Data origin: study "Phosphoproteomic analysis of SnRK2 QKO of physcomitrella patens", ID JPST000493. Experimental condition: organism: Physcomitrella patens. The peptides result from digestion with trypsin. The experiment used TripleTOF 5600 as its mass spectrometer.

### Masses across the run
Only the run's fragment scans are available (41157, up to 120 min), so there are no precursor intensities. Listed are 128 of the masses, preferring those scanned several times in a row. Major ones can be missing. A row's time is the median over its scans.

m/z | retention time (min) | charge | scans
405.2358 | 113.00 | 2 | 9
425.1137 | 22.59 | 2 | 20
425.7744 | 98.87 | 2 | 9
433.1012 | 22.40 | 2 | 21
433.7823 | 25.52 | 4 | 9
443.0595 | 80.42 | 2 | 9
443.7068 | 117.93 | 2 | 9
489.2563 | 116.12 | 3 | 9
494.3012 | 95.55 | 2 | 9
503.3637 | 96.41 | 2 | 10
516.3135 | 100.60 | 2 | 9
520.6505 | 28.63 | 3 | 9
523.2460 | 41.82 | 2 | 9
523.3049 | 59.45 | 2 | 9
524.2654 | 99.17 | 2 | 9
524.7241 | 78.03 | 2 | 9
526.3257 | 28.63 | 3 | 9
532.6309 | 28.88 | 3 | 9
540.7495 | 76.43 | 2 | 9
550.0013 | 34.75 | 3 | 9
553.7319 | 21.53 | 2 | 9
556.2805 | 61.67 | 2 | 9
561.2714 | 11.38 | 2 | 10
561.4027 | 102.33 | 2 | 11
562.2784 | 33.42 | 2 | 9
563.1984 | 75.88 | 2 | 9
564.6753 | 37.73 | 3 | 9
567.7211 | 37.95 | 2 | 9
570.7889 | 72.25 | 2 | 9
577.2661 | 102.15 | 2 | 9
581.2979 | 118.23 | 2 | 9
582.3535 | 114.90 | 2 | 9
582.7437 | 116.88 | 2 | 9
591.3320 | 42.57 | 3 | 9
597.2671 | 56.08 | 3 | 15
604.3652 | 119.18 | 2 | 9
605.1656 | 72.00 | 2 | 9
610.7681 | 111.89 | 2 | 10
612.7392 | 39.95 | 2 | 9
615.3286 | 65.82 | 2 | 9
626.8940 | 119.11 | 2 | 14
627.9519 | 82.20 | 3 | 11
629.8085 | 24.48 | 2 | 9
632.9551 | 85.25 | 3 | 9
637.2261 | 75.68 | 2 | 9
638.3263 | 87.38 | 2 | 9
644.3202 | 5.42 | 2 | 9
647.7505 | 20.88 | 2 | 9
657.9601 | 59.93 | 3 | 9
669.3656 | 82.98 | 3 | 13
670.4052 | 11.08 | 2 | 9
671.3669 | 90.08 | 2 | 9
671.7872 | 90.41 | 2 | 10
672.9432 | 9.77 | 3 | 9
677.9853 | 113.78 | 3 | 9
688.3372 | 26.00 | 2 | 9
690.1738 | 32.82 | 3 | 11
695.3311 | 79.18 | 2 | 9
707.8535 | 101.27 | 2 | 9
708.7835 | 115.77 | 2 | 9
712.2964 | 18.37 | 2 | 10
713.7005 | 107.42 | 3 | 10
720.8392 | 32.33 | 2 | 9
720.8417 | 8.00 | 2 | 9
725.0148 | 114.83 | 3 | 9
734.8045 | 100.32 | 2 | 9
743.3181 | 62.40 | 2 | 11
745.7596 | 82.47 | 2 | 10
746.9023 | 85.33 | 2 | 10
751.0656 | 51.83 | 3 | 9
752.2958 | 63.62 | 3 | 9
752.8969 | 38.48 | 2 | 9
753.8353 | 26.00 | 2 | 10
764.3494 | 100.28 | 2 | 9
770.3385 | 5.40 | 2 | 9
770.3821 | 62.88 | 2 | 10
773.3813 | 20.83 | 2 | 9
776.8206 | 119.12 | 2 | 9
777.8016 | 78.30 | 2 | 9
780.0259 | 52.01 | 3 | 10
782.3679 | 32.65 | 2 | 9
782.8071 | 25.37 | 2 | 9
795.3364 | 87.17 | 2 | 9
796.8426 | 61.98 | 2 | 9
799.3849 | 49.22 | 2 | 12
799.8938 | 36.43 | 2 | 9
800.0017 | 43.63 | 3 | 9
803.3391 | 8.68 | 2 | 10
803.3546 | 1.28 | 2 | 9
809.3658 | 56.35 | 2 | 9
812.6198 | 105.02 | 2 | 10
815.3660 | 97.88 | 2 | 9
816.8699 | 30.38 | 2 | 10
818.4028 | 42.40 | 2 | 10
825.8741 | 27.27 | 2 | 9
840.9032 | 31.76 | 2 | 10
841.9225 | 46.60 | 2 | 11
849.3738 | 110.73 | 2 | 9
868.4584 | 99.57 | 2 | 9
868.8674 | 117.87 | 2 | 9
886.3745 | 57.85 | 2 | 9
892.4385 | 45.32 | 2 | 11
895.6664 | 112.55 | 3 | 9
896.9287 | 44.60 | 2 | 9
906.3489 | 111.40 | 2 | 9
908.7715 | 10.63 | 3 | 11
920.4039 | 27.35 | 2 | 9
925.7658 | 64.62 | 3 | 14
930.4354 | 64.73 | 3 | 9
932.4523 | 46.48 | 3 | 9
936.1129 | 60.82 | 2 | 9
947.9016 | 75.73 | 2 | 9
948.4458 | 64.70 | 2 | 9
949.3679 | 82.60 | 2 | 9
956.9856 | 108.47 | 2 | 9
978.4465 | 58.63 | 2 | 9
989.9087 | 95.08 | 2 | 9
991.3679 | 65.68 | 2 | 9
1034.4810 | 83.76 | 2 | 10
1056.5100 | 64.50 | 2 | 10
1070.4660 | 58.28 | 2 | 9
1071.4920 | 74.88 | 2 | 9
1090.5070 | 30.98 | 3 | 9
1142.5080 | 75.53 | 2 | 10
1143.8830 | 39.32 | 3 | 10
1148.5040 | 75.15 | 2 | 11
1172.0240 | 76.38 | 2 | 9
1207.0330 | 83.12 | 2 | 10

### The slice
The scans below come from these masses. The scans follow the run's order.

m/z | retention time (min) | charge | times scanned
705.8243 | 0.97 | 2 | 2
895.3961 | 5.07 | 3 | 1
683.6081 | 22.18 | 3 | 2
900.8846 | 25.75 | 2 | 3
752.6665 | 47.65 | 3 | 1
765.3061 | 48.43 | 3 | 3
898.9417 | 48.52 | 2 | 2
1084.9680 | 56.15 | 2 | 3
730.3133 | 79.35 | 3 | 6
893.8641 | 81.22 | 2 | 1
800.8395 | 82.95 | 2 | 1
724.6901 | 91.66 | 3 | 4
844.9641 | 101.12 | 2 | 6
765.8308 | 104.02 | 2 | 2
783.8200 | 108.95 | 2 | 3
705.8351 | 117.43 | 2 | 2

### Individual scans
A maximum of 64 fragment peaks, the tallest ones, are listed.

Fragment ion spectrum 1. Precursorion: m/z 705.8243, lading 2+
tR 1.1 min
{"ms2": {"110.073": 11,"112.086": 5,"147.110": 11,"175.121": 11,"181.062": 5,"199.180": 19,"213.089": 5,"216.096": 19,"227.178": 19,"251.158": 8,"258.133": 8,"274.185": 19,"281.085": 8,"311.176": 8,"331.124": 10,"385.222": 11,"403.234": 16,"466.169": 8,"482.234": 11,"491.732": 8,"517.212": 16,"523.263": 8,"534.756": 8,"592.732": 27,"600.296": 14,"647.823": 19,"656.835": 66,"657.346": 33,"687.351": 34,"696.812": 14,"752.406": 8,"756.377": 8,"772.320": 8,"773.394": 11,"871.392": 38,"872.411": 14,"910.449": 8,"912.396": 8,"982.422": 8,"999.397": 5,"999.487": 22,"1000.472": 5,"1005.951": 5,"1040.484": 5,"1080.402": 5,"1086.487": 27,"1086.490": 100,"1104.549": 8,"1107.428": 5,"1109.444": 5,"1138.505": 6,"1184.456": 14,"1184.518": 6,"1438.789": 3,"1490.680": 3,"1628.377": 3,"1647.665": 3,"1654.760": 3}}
Matched peaks:
- y9-H3PO4, 1086.490
- parent-H3PO4²⁺, 656.835
- y7-H3PO4, 871.392
- y5, 687.351
- y9²⁺, 592.732
- a2, 199.180
- internal SQ, 216.096
- b2, 227.178
- y2, 274.185
- y3, 403.234
- y9, 1184.456
- y10-H3PO4²⁺, 600.296
- parent-H2O²⁺, 696.812
- b7-H3PO4, 773.394
- immonium H, 110.073
- y1, 175.121
- y3-H2O, 385.222
- internal SQD, 331.124
- y4-NH3, 523.263
- y6-H3PO4, 756.377
- b8-H3PO4, 910.449
- immonium R-NH3, 112.086
- y8-NH3, 1080.402
Peptide matches:
1. LLSQDS[Phospho]FHEVR (confidence 0.99)

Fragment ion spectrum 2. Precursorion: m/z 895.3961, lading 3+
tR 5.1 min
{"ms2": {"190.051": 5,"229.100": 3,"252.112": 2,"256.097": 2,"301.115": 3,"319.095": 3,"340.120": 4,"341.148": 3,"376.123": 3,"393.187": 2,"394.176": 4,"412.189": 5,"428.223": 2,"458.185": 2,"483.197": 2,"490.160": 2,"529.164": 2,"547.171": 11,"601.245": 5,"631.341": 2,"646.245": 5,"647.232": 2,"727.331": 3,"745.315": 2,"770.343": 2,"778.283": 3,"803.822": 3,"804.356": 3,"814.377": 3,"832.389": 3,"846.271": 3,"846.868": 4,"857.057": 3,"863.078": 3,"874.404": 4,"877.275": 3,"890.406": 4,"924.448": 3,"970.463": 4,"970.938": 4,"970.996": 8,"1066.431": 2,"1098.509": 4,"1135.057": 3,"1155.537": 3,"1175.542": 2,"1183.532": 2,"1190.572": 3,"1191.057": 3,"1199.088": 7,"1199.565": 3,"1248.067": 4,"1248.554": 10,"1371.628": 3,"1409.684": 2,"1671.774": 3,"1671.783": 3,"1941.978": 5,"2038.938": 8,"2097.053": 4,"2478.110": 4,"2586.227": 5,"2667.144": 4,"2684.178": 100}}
Matched peaks:
- parent, 2684.178
- b5, 547.171
- y18, 2038.938
- y18-H3PO4²⁺, 970.996
- y23-H3PO4²⁺, 1199.088
- b6, 646.245
- b1, 190.051
- y23²⁺, 1248.067
- y23-NH3, 2478.110
- y20-H3PO4, 2097.053
- internal EGN, 301.115
- b3, 376.123
- b2, 319.095
- y15-H3PO4, 1671.783
- y22²⁺, 1183.532
- b5-H2O, 529.164
- b4, 490.160
- y5, 631.341
- b7, 745.315
Peptide matches:
1. [Acetyl]-M[Oxidation]EGNGVVAVYHNNGSGLS[Phospho]ENQNKK (confidence 0.45)
2. [Acetyl]-M[Oxidation]EGNGVVAVYHNNGS[Phospho]GLSENQNKK (confidence 0.35)

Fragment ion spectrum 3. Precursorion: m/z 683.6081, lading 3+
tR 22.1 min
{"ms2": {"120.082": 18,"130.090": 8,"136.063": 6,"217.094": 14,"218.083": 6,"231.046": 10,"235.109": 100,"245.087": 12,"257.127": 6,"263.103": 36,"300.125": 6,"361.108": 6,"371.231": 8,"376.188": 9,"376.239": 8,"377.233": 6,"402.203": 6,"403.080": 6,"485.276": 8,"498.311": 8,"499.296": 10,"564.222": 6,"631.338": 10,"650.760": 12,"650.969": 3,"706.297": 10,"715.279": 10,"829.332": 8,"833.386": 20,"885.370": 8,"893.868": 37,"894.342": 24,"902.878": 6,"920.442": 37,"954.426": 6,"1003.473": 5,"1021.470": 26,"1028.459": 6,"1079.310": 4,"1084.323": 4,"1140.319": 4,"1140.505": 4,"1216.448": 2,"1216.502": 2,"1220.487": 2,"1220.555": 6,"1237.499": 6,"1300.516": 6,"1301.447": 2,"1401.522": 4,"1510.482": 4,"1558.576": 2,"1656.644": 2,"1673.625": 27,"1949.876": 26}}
Matched peaks:
- a2, 235.109
- y13²⁺, 893.868
- y8, 920.442
- b2, 263.103
- y12, 1673.625
- y9, 1021.470
- y7, 833.386
- immonium F, 120.082
- y4-NH3, 499.296
- y5, 631.338
- y10²⁺, 715.279
- b3, 376.188
- y3-NH3, 371.231
- y9-H2O, 1003.473
- y11, 1558.576
Peptide matches:
1. DFLDEC[Glutathione]TSSDDQQLK (confidence 0.90)

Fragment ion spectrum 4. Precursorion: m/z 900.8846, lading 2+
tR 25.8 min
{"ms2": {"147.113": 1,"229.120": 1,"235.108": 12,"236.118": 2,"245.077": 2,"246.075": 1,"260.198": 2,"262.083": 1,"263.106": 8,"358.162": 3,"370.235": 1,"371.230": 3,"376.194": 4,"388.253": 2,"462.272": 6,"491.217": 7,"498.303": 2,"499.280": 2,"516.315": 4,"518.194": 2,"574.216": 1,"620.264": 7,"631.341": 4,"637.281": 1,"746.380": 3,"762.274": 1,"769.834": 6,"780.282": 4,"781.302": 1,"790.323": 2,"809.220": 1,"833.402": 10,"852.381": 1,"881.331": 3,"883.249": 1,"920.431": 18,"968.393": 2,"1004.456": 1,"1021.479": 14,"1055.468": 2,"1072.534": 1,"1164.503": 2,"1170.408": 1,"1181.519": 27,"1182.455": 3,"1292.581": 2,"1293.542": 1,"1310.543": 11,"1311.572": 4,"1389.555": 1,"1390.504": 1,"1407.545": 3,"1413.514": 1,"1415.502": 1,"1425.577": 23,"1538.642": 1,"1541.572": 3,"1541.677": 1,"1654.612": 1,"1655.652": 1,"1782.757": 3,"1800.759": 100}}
Relative to scan 3, this peptide measures about 248.05 Da lighter. Shared peaks include scan 3's b2, b3, y5, y7, y8 and y9. Shifted by that mass, divided by the ion's charge: that scan's y11 to 1310.543, y12 to 1425.577, y13²⁺ to 769.834.
Matched peaks:
- parent, 1800.759
- y10, 1181.519
- y12, 1425.577
- y8, 920.431
- y9, 1021.479
- a2, 235.108
- y11, 1310.543
- y7, 833.402
- b2, 263.106
- b5, 620.264
- b4, 491.217
- y13²⁺, 769.834
- b3, 376.194
- y5, 631.341
- b6, 780.282
- y4, 516.315
- y3-NH3, 371.230
- b7, 881.331
- b13, 1541.572
- y12-H2O, 1407.545
- y6, 746.380
- internal LDE, 358.162
- y2, 260.198
- y4-NH3, 499.280
- internal DE, 245.077
- y3, 388.253
- internal LDEC[Carbamidomethyl], 518.194
- y4-H2O, 498.303
- y10-NH3, 1164.503
- internal C[Carbamidomethyl]T, 262.083
- b6-H2O, 762.274
- y11-NH3, 1293.542
- y13, 1538.642
- y1, 147.113
- internal LD, 229.120
- y9-NH3, 1004.456
- b10, 1170.408
- b12, 1413.514
Peptide matches:
1. DFLDEC[Carbamidomethyl]TSSDDQQLK (confidence 0.99)

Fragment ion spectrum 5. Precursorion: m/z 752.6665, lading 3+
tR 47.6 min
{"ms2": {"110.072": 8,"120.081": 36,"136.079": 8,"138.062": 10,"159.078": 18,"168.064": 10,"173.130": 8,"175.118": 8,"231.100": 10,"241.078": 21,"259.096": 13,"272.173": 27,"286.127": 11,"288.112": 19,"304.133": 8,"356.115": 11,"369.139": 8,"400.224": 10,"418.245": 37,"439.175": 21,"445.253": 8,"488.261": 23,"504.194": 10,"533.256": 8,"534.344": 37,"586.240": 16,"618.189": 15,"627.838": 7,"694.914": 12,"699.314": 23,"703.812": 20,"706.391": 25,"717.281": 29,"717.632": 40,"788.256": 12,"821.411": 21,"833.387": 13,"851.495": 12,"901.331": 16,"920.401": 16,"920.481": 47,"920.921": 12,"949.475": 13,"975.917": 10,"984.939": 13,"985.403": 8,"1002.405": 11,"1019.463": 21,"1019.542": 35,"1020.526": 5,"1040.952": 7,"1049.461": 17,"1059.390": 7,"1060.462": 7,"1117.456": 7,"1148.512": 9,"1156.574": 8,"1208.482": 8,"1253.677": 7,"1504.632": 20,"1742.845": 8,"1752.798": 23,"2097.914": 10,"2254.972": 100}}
Matched peaks:
- y8, 920.481
- y3-NH3, 418.245
- y4, 534.344
- immonium F, 120.081
- y9, 1019.542
- y6, 706.391
- y16, 1752.798
- y7, 821.411
- b2, 159.078
- y19²⁺, 1049.461
- y17²⁺, 920.401
- y15²⁺, 833.387
- y18²⁺, 984.939
- b11-H3PO4, 1002.405
- b5, 504.194
- y18-H2O²⁺, 975.917
- y19, 2097.914
- immonium H, 110.072
- y1, 175.118
- y19-NH3²⁺, 1040.952
- y11, 1253.677
Peptide matches:
1. SAEESSSSAS[Phospho]PHVVDGDVLFR (confidence 0.80)
2. SAEESSSS[Phospho]ASPHVVDGDVLFR (confidence 0.10)
3. SAEESSS[Phospho]SASPHVVDGDVLFR (confidence 0.10)

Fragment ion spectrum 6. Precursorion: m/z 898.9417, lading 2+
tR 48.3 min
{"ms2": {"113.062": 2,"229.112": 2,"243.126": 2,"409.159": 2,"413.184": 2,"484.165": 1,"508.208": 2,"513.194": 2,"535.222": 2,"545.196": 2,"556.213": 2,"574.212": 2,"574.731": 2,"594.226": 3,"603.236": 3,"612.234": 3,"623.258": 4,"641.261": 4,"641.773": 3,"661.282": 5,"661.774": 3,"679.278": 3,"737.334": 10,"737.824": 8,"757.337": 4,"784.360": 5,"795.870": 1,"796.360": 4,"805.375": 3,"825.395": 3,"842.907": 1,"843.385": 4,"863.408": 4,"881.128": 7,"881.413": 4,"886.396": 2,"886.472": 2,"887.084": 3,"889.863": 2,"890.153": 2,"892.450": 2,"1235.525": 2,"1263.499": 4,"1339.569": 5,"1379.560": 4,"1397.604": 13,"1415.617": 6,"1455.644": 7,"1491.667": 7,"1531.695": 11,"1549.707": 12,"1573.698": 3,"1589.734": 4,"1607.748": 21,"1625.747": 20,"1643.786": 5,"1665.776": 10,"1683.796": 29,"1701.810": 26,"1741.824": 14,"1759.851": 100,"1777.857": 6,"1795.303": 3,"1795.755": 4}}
Matched peaks: none made
Peptide matches: not identified

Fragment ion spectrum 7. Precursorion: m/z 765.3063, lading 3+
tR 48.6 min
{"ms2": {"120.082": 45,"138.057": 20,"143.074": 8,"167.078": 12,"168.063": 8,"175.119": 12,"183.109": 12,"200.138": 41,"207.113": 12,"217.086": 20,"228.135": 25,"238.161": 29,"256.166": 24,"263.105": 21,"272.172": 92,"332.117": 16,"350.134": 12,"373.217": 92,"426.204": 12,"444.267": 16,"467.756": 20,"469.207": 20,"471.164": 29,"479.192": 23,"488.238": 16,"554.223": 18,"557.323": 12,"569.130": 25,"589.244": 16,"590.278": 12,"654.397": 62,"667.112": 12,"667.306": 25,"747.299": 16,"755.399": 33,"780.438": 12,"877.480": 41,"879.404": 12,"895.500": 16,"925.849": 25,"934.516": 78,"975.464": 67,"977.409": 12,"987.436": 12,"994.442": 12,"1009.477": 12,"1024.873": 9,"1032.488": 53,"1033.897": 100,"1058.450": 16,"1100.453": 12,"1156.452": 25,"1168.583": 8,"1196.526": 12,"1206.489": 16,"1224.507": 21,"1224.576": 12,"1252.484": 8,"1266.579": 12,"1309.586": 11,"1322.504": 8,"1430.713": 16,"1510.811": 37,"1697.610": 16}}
Matched peaks:
- y18²⁺, 1033.897
- y2, 272.172
- immonium F, 120.082
- a2, 200.138
- b2, 228.135
- y1, 175.119
- y9-H3PO4, 879.404
- y10-H3PO4, 994.442
- y12, 1322.504
Peptide matches:
1. NLSEFSM[Oxidation]FTEDGGEGHST[Phospho]PR (confidence 0.50)
2. NLSEFSM[Oxidation]FTEDGGEGHS[Phospho]TPR (confidence 0.35)

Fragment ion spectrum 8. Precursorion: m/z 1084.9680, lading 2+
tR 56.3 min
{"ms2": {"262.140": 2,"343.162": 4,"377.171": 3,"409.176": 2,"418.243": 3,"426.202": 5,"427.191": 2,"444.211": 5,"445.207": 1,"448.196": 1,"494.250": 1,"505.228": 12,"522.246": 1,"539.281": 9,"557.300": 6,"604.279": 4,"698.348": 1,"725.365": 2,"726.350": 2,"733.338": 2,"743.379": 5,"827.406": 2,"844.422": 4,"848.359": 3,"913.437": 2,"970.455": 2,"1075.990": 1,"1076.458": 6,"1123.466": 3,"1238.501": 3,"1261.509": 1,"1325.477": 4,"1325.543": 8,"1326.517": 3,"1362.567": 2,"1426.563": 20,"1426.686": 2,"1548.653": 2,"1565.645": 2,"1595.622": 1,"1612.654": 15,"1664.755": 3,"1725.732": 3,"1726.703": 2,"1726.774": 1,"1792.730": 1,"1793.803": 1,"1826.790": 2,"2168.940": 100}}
Matched peaks:
- parent, 2168.940
- y13, 1426.563
- y14, 1612.654
- y5, 505.228
- b5-H2O, 539.281
- b5, 557.300
- parent-NH3²⁺, 1076.458
- b6, 743.379
- b4, 444.211
- b4-H2O, 426.202
- b3, 343.162
- b7, 844.422
- y11, 1238.501
- y3, 377.171
- y8, 848.359
- y10, 1123.466
- y15, 1725.732
- b6-NH3, 726.350
- b7-NH3, 827.406
- b4-NH3, 427.191
- y13-CH4SO, 1362.567
- b6-H2O, 725.365
- y7, 733.338
- b13, 1565.645
- y2, 262.140
- b8-H2O, 913.437
- y14-CH4SO, 1548.653
- y16, 1826.790
- y14-NH3, 1595.622
- y4, 448.196
Peptide matches:
1. DNLTLWTSDM[Oxidation]QDEVGADDK (confidence 0.99)

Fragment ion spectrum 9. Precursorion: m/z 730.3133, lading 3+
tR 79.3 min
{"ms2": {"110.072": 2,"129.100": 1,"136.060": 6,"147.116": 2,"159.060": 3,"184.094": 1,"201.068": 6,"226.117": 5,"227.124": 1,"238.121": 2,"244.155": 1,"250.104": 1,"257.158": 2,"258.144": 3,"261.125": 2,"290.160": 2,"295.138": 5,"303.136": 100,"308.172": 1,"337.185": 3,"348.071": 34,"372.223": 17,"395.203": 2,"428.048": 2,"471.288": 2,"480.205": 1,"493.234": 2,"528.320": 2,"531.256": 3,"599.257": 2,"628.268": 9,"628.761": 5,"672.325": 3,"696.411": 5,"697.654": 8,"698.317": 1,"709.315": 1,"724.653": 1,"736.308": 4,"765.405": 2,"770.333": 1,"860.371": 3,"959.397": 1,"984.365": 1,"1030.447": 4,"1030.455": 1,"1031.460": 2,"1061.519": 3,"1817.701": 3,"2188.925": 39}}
Matched peaks:
- parent, 2188.925
- y3, 372.223
- parent-H3PO4³⁺, 697.654
- y7, 696.411
- internal PAG, 226.117
- b7, 736.308
- b18, 1817.701
- y10, 1061.519
- b7-CH4SO, 672.325
- y2-NH3, 258.144
- y10²⁺, 531.256
- b18-H3PO4²⁺, 860.371
- immonium H, 110.072
- b3-H2O, 290.160
- b6, 599.257
- b4, 395.203
- y4, 471.288
- y5, 528.320
- b3, 308.172
- y1-H2O, 129.100
- b10-H3PO4²⁺, 480.205
- b11-H3PO4, 1030.455
- b10-H3PO4, 959.397
Peptide matches:
1. GLHSGM[Oxidation]HPGS[Phospho]APTS[Phospho]PAGVPQK (confidence 0.85)
2. GLHSGM[Oxidation]HPGS[Phospho]APT[Phospho]SPAGVPQK (confidence 0.10)

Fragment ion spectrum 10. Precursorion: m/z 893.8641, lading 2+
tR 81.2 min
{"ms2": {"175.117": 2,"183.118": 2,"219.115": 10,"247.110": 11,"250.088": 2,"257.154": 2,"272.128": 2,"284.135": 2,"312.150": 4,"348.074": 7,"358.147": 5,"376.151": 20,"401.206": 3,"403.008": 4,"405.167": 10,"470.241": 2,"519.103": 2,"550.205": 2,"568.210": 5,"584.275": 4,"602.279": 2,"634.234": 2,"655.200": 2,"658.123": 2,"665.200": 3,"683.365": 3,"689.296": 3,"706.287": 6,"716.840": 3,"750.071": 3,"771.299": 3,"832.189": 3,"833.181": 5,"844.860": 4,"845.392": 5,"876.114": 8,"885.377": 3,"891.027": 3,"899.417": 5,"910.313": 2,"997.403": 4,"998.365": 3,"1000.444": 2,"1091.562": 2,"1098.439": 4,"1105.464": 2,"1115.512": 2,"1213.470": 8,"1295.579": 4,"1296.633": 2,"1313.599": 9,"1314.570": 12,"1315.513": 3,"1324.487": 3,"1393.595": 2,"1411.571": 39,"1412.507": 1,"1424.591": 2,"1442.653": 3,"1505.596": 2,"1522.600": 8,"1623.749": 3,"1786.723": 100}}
Matched peaks:
- y12, 1411.571
- b3, 376.151
- b2, 247.110
- a2, 219.115
- y12-H3PO4, 1313.599
- y10, 1213.470
- y13-H2O, 1522.600
- y12²⁺, 706.287
- y4, 568.210
- b3-H2O, 358.147
- y8-H3PO4, 899.417
- parent-H3PO4²⁺, 844.860
- y9, 1098.439
- y5-H3PO4, 584.275
- y8, 997.403
- y13-H3PO4, 1442.653
- b10, 1105.464
- y1, 175.117
- y4-H3PO4, 470.241
- y4-H2O, 550.205
Peptide matches:
1. M[Oxidation]VEPTDTSEVNS[Phospho]PER (confidence 0.99)

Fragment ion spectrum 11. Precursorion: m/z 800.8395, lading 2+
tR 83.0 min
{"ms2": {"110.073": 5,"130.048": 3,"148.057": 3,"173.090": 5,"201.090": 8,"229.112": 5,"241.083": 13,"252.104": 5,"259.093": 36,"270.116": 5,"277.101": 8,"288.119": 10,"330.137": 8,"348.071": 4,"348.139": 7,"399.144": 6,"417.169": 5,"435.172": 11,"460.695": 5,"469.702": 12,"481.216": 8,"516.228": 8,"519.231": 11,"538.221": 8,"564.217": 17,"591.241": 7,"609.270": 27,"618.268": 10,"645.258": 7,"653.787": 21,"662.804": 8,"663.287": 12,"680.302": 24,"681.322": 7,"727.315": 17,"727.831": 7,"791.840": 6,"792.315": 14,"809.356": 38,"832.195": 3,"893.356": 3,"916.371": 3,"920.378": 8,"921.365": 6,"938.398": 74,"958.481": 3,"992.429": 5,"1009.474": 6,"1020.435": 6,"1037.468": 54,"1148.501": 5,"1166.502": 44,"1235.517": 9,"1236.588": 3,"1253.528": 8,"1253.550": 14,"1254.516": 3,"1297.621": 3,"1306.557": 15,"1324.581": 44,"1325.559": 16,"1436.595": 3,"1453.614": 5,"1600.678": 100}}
Matched peaks:
- parent, 1600.678
- b9, 938.398
- b10, 1037.468
- b13, 1324.581
- b11, 1166.502
- b8, 809.356
- y2-H2O, 259.093
- b6, 609.270
- b7, 680.302
- b13-H2O²⁺, 653.787
- y5, 564.217
- b14²⁺, 727.315
- b13-H2O, 1306.557
- b12, 1253.550
- y7, 792.315
- y6, 663.287
- b9²⁺, 469.702
- y4, 435.172
- b10²⁺, 519.231
- b12-H2O²⁺, 618.268
- internal ESA, 288.119
- b12-H2O, 1235.517
- y2, 277.101
- b4, 481.216
- b13²⁺, 662.804
- b9-H2O, 920.378
- y3, 348.139
- b10-NH3, 1020.435
- parent-H2O²⁺, 791.840
- y8, 921.365
- a10, 1009.474
- b14, 1453.614
- y4-H2O, 417.169
- immonium H, 110.073
- b9-H2O²⁺, 460.695
- b11-H2O, 1148.501
- y1-H2O, 130.048
- b14-NH3, 1436.595
Peptide matches:
1. HNQTGAAEEVESAEE (confidence 0.99)

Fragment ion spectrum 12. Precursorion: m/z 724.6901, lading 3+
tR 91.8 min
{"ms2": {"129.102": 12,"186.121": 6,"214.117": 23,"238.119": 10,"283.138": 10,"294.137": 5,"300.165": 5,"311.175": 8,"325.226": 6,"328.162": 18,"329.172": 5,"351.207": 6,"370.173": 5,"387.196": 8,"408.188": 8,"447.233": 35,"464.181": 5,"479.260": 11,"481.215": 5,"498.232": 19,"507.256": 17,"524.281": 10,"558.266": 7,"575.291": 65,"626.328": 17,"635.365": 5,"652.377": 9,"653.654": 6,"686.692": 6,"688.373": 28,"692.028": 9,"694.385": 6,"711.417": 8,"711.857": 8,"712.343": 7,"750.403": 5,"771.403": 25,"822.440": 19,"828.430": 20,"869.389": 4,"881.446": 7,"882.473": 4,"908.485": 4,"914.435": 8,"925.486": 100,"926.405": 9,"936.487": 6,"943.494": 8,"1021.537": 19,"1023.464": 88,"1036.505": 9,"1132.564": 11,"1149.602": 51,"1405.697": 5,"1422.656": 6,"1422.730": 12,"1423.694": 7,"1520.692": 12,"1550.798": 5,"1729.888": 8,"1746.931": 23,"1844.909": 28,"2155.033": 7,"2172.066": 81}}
Matched peaks:
- y10-H3PO4, 925.486
- y10, 1023.464
- parent, 2172.066
- y6, 575.291
- b12, 1149.602
- y5, 447.233
- y18, 1844.909
- y7, 688.373
- y8-H3PO4, 771.403
- y18-H3PO4, 1746.931
- b3, 214.117
- y9-H3PO4, 828.430
- b11, 1021.537
- internal PGTNQ, 498.232
- b4, 328.162
- b6-NH3, 507.256
- y15-H3PO4, 1422.730
- y15, 1520.692
- b12-NH3, 1132.564
- internal QPG, 283.138
- b6, 524.281
- y9, 926.405
- parent-H3PO4³⁺, 692.028
- b7, 652.377
- y15-H3PO4²⁺, 711.857
- y18-NH3²⁺, 914.435
- b5-NH3, 408.188
- y6-NH3, 558.266
- a3, 186.121
- y19³⁺, 653.654
- internal PVK, 325.226
- b16-H3PO4²⁺, 750.403
- internal PGTN, 370.173
- y16-H3PO4, 1550.798
- a4, 300.165
- y8, 869.389
Peptide matches:
1. GGVNPVKPGTNQPGT[Phospho]LQGGGTR (confidence 0.99)

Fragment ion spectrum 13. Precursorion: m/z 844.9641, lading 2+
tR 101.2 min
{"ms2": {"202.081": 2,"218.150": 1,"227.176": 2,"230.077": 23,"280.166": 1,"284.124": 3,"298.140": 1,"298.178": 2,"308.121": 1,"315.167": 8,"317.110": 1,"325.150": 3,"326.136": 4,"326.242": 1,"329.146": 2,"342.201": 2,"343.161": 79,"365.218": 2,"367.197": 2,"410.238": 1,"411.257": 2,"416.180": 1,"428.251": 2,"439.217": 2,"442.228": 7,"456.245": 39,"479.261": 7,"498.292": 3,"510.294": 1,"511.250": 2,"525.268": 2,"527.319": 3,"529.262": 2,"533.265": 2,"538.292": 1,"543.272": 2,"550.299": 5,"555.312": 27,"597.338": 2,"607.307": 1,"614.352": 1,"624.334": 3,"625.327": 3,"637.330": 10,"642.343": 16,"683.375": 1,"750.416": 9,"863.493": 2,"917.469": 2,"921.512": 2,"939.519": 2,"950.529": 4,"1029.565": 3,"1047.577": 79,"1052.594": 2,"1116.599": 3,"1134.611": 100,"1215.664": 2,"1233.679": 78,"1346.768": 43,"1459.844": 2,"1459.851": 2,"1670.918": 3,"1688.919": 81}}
Matched peaks:
- y11, 1134.611
- parent, 1688.919
- y10, 1047.577
- b3, 343.161
- y12, 1233.679
- y13, 1346.768
- b4, 456.245
- b5, 555.312
- b2, 230.077
- b6, 642.343
- y6, 637.330
- y7, 750.416
- a3, 315.167
- y4, 479.261
- y5, 550.299
- b3-NH3, 326.136
- y9, 950.529
- y11-H2O, 1116.599
- a5, 527.319
- b6-H2O, 624.334
- internal PSILS, 498.292
- b3-H2O, 325.150
- y10-H2O, 1029.565
- b10, 1052.594
- y3, 365.218
- a4, 428.251
- internal II, 227.176
- y12-H2O, 1215.664
- a2, 202.081
- b4-NH3, 439.217
- internal PSI, 298.178
- internal PSIL, 411.257
- y8, 863.493
- internal DII, 342.201
- y14, 1459.851
- b9, 939.519
- b9-H2O, 921.512
- b5-NH3, 538.292
- a6, 614.352
- internal PSI-H2O, 280.166
- y2, 218.150
- internal IIV, 326.242
Peptide matches:
1. NDIIVSPSILSANFAK (confidence 0.99)

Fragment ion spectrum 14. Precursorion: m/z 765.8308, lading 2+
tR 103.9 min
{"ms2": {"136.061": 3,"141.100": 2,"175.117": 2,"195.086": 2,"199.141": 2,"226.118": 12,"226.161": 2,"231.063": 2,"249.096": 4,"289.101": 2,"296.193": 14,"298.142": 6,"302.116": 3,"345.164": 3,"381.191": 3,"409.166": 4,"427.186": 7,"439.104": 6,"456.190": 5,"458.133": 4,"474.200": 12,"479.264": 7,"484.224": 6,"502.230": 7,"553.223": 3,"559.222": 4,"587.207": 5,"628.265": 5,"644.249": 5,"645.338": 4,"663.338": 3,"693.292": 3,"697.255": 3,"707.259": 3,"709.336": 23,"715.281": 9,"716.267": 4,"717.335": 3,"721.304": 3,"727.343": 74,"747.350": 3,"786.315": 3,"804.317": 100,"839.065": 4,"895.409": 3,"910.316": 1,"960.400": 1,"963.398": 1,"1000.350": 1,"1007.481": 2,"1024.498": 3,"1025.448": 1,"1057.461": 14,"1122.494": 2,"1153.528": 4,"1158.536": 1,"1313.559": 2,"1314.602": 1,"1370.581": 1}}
Matched peaks:
- y8, 804.317
- b7, 727.343
- b7-H2O, 709.336
- y11, 1057.461
- b4, 474.200
- internal PQ, 226.118
- internal PQPGV, 479.264
- b4-H2O, 456.190
- b6, 628.265
- b11, 1153.528
- y7, 707.259
- y8-H2O, 786.315
- b12, 1313.559
- b13, 1370.581
- y10, 960.400
Peptide matches:
1. M[Oxidation]TPQPGVPAEEC[Carbamidomethyl]GAA (confidence 0.99)

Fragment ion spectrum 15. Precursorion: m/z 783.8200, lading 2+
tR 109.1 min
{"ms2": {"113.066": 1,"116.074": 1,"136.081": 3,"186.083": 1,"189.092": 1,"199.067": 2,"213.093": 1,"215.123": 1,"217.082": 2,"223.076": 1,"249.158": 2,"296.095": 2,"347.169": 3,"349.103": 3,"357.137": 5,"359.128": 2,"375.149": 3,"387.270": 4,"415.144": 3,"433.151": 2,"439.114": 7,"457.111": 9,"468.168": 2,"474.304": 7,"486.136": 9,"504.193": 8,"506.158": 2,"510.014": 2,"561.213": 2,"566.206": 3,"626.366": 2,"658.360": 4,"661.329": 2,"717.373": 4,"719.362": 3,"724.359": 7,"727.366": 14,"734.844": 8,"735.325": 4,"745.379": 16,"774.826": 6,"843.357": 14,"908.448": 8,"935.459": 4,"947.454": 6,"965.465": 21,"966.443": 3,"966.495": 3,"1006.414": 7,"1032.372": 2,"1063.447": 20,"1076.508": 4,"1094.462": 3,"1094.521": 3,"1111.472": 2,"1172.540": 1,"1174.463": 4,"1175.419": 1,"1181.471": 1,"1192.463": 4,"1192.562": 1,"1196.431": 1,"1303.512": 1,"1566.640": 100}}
Matched peaks:
- y9-H3PO4, 965.465
- y9, 1063.447
- y7-H3PO4, 745.379
- y7, 843.357
- b5, 504.193
- y8-H3PO4, 908.448
- y4, 474.304
- y8, 1006.414
- b4-H2O, 357.137
- y3, 387.270
- y10-H2O, 1174.463
- b4, 375.149
- b6, 561.213
- y11-H2O, 1303.512
Peptide matches:
1. ASSEEGYSS[Phospho]DSVLR (confidence 0.85)
2. ASSEEGYS[Phospho]SDSVLR (confidence 0.10)

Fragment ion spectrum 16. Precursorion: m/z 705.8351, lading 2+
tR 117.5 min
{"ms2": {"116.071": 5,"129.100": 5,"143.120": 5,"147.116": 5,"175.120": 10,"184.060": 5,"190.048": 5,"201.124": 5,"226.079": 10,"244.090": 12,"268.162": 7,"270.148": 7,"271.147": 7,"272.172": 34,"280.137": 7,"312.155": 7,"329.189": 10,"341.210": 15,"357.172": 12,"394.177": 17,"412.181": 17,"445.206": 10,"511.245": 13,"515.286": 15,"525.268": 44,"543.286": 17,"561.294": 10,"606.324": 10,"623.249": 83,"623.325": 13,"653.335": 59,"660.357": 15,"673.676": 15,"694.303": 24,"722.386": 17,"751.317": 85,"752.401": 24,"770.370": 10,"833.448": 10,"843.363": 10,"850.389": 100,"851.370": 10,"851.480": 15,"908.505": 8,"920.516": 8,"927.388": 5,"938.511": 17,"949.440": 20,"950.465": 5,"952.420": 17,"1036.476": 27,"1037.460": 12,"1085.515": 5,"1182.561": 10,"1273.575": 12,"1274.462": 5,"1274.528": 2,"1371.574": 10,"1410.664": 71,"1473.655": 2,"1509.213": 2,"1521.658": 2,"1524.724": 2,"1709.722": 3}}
Matched peaks:
- y8, 850.389
- y7, 751.317
- y5, 623.249
- parent, 1410.664
- y7-H3PO4, 653.335
- y5-H3PO4, 525.268
- y2, 272.172
- y10, 1036.476
- y6, 694.303
- y8-H3PO4, 752.401
- y9, 949.440
- b6-H2O, 543.286
- y10-H3PO4, 938.511
- b7, 660.357
- y9-H3PO4, 851.480
- b3-H2O, 244.090
- b4-H2O, 357.172
- b6, 561.294
- y1, 175.120
- internal SL, 201.124
Peptide matches:
1. SSSLSVVGAPSS[Phospho]PR (confidence 0.85)
2. SSSLSVVGAPS[Phospho]SPR (confidence 0.15)

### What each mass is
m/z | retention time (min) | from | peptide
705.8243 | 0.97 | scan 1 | LLSQDS[Phospho]FHEVR
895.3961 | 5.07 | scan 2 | [Acetyl]-M[Oxidation]EGNGVVAVYHNNGSGLS[Phospho]ENQNKK (site uncertain)
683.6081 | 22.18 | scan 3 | DFLDEC[Glutathione]TSSDDQQLK
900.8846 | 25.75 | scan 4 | DFLDEC[Carbamidomethyl]TSSDDQQLK
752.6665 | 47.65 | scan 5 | SAEESSSSAS[Phospho]PHVVDGDVLFR (site uncertain)
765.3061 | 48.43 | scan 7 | NLSEFSM[Oxidation]FTEDGGEGHST[Phospho]PR (site uncertain)
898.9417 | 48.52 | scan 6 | not assigned
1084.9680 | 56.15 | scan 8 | DNLTLWTSDM[Oxidation]QDEVGADDK
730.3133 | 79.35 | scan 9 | GLHSGM[Oxidation]HPGS[Phospho]APTS[Phospho]PAGVPQK (site uncertain)
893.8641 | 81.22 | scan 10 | M[Oxidation]VEPTDTSEVNS[Phospho]PER
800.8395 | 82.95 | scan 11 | HNQTGAAEEVESAEE
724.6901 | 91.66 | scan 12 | GGVNPVKPGTNQPGT[Phospho]LQGGGTR
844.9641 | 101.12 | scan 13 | NDIIVSPSILSANFAK
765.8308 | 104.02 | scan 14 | M[Oxidation]TPQPGVPAEEC[Carbamidomethyl]GAA
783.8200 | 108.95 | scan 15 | ASSEEGYSS[Phospho]DSVLR (site uncertain)
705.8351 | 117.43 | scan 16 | SSSLSVVGAPSS[Phospho]PR (site uncertain)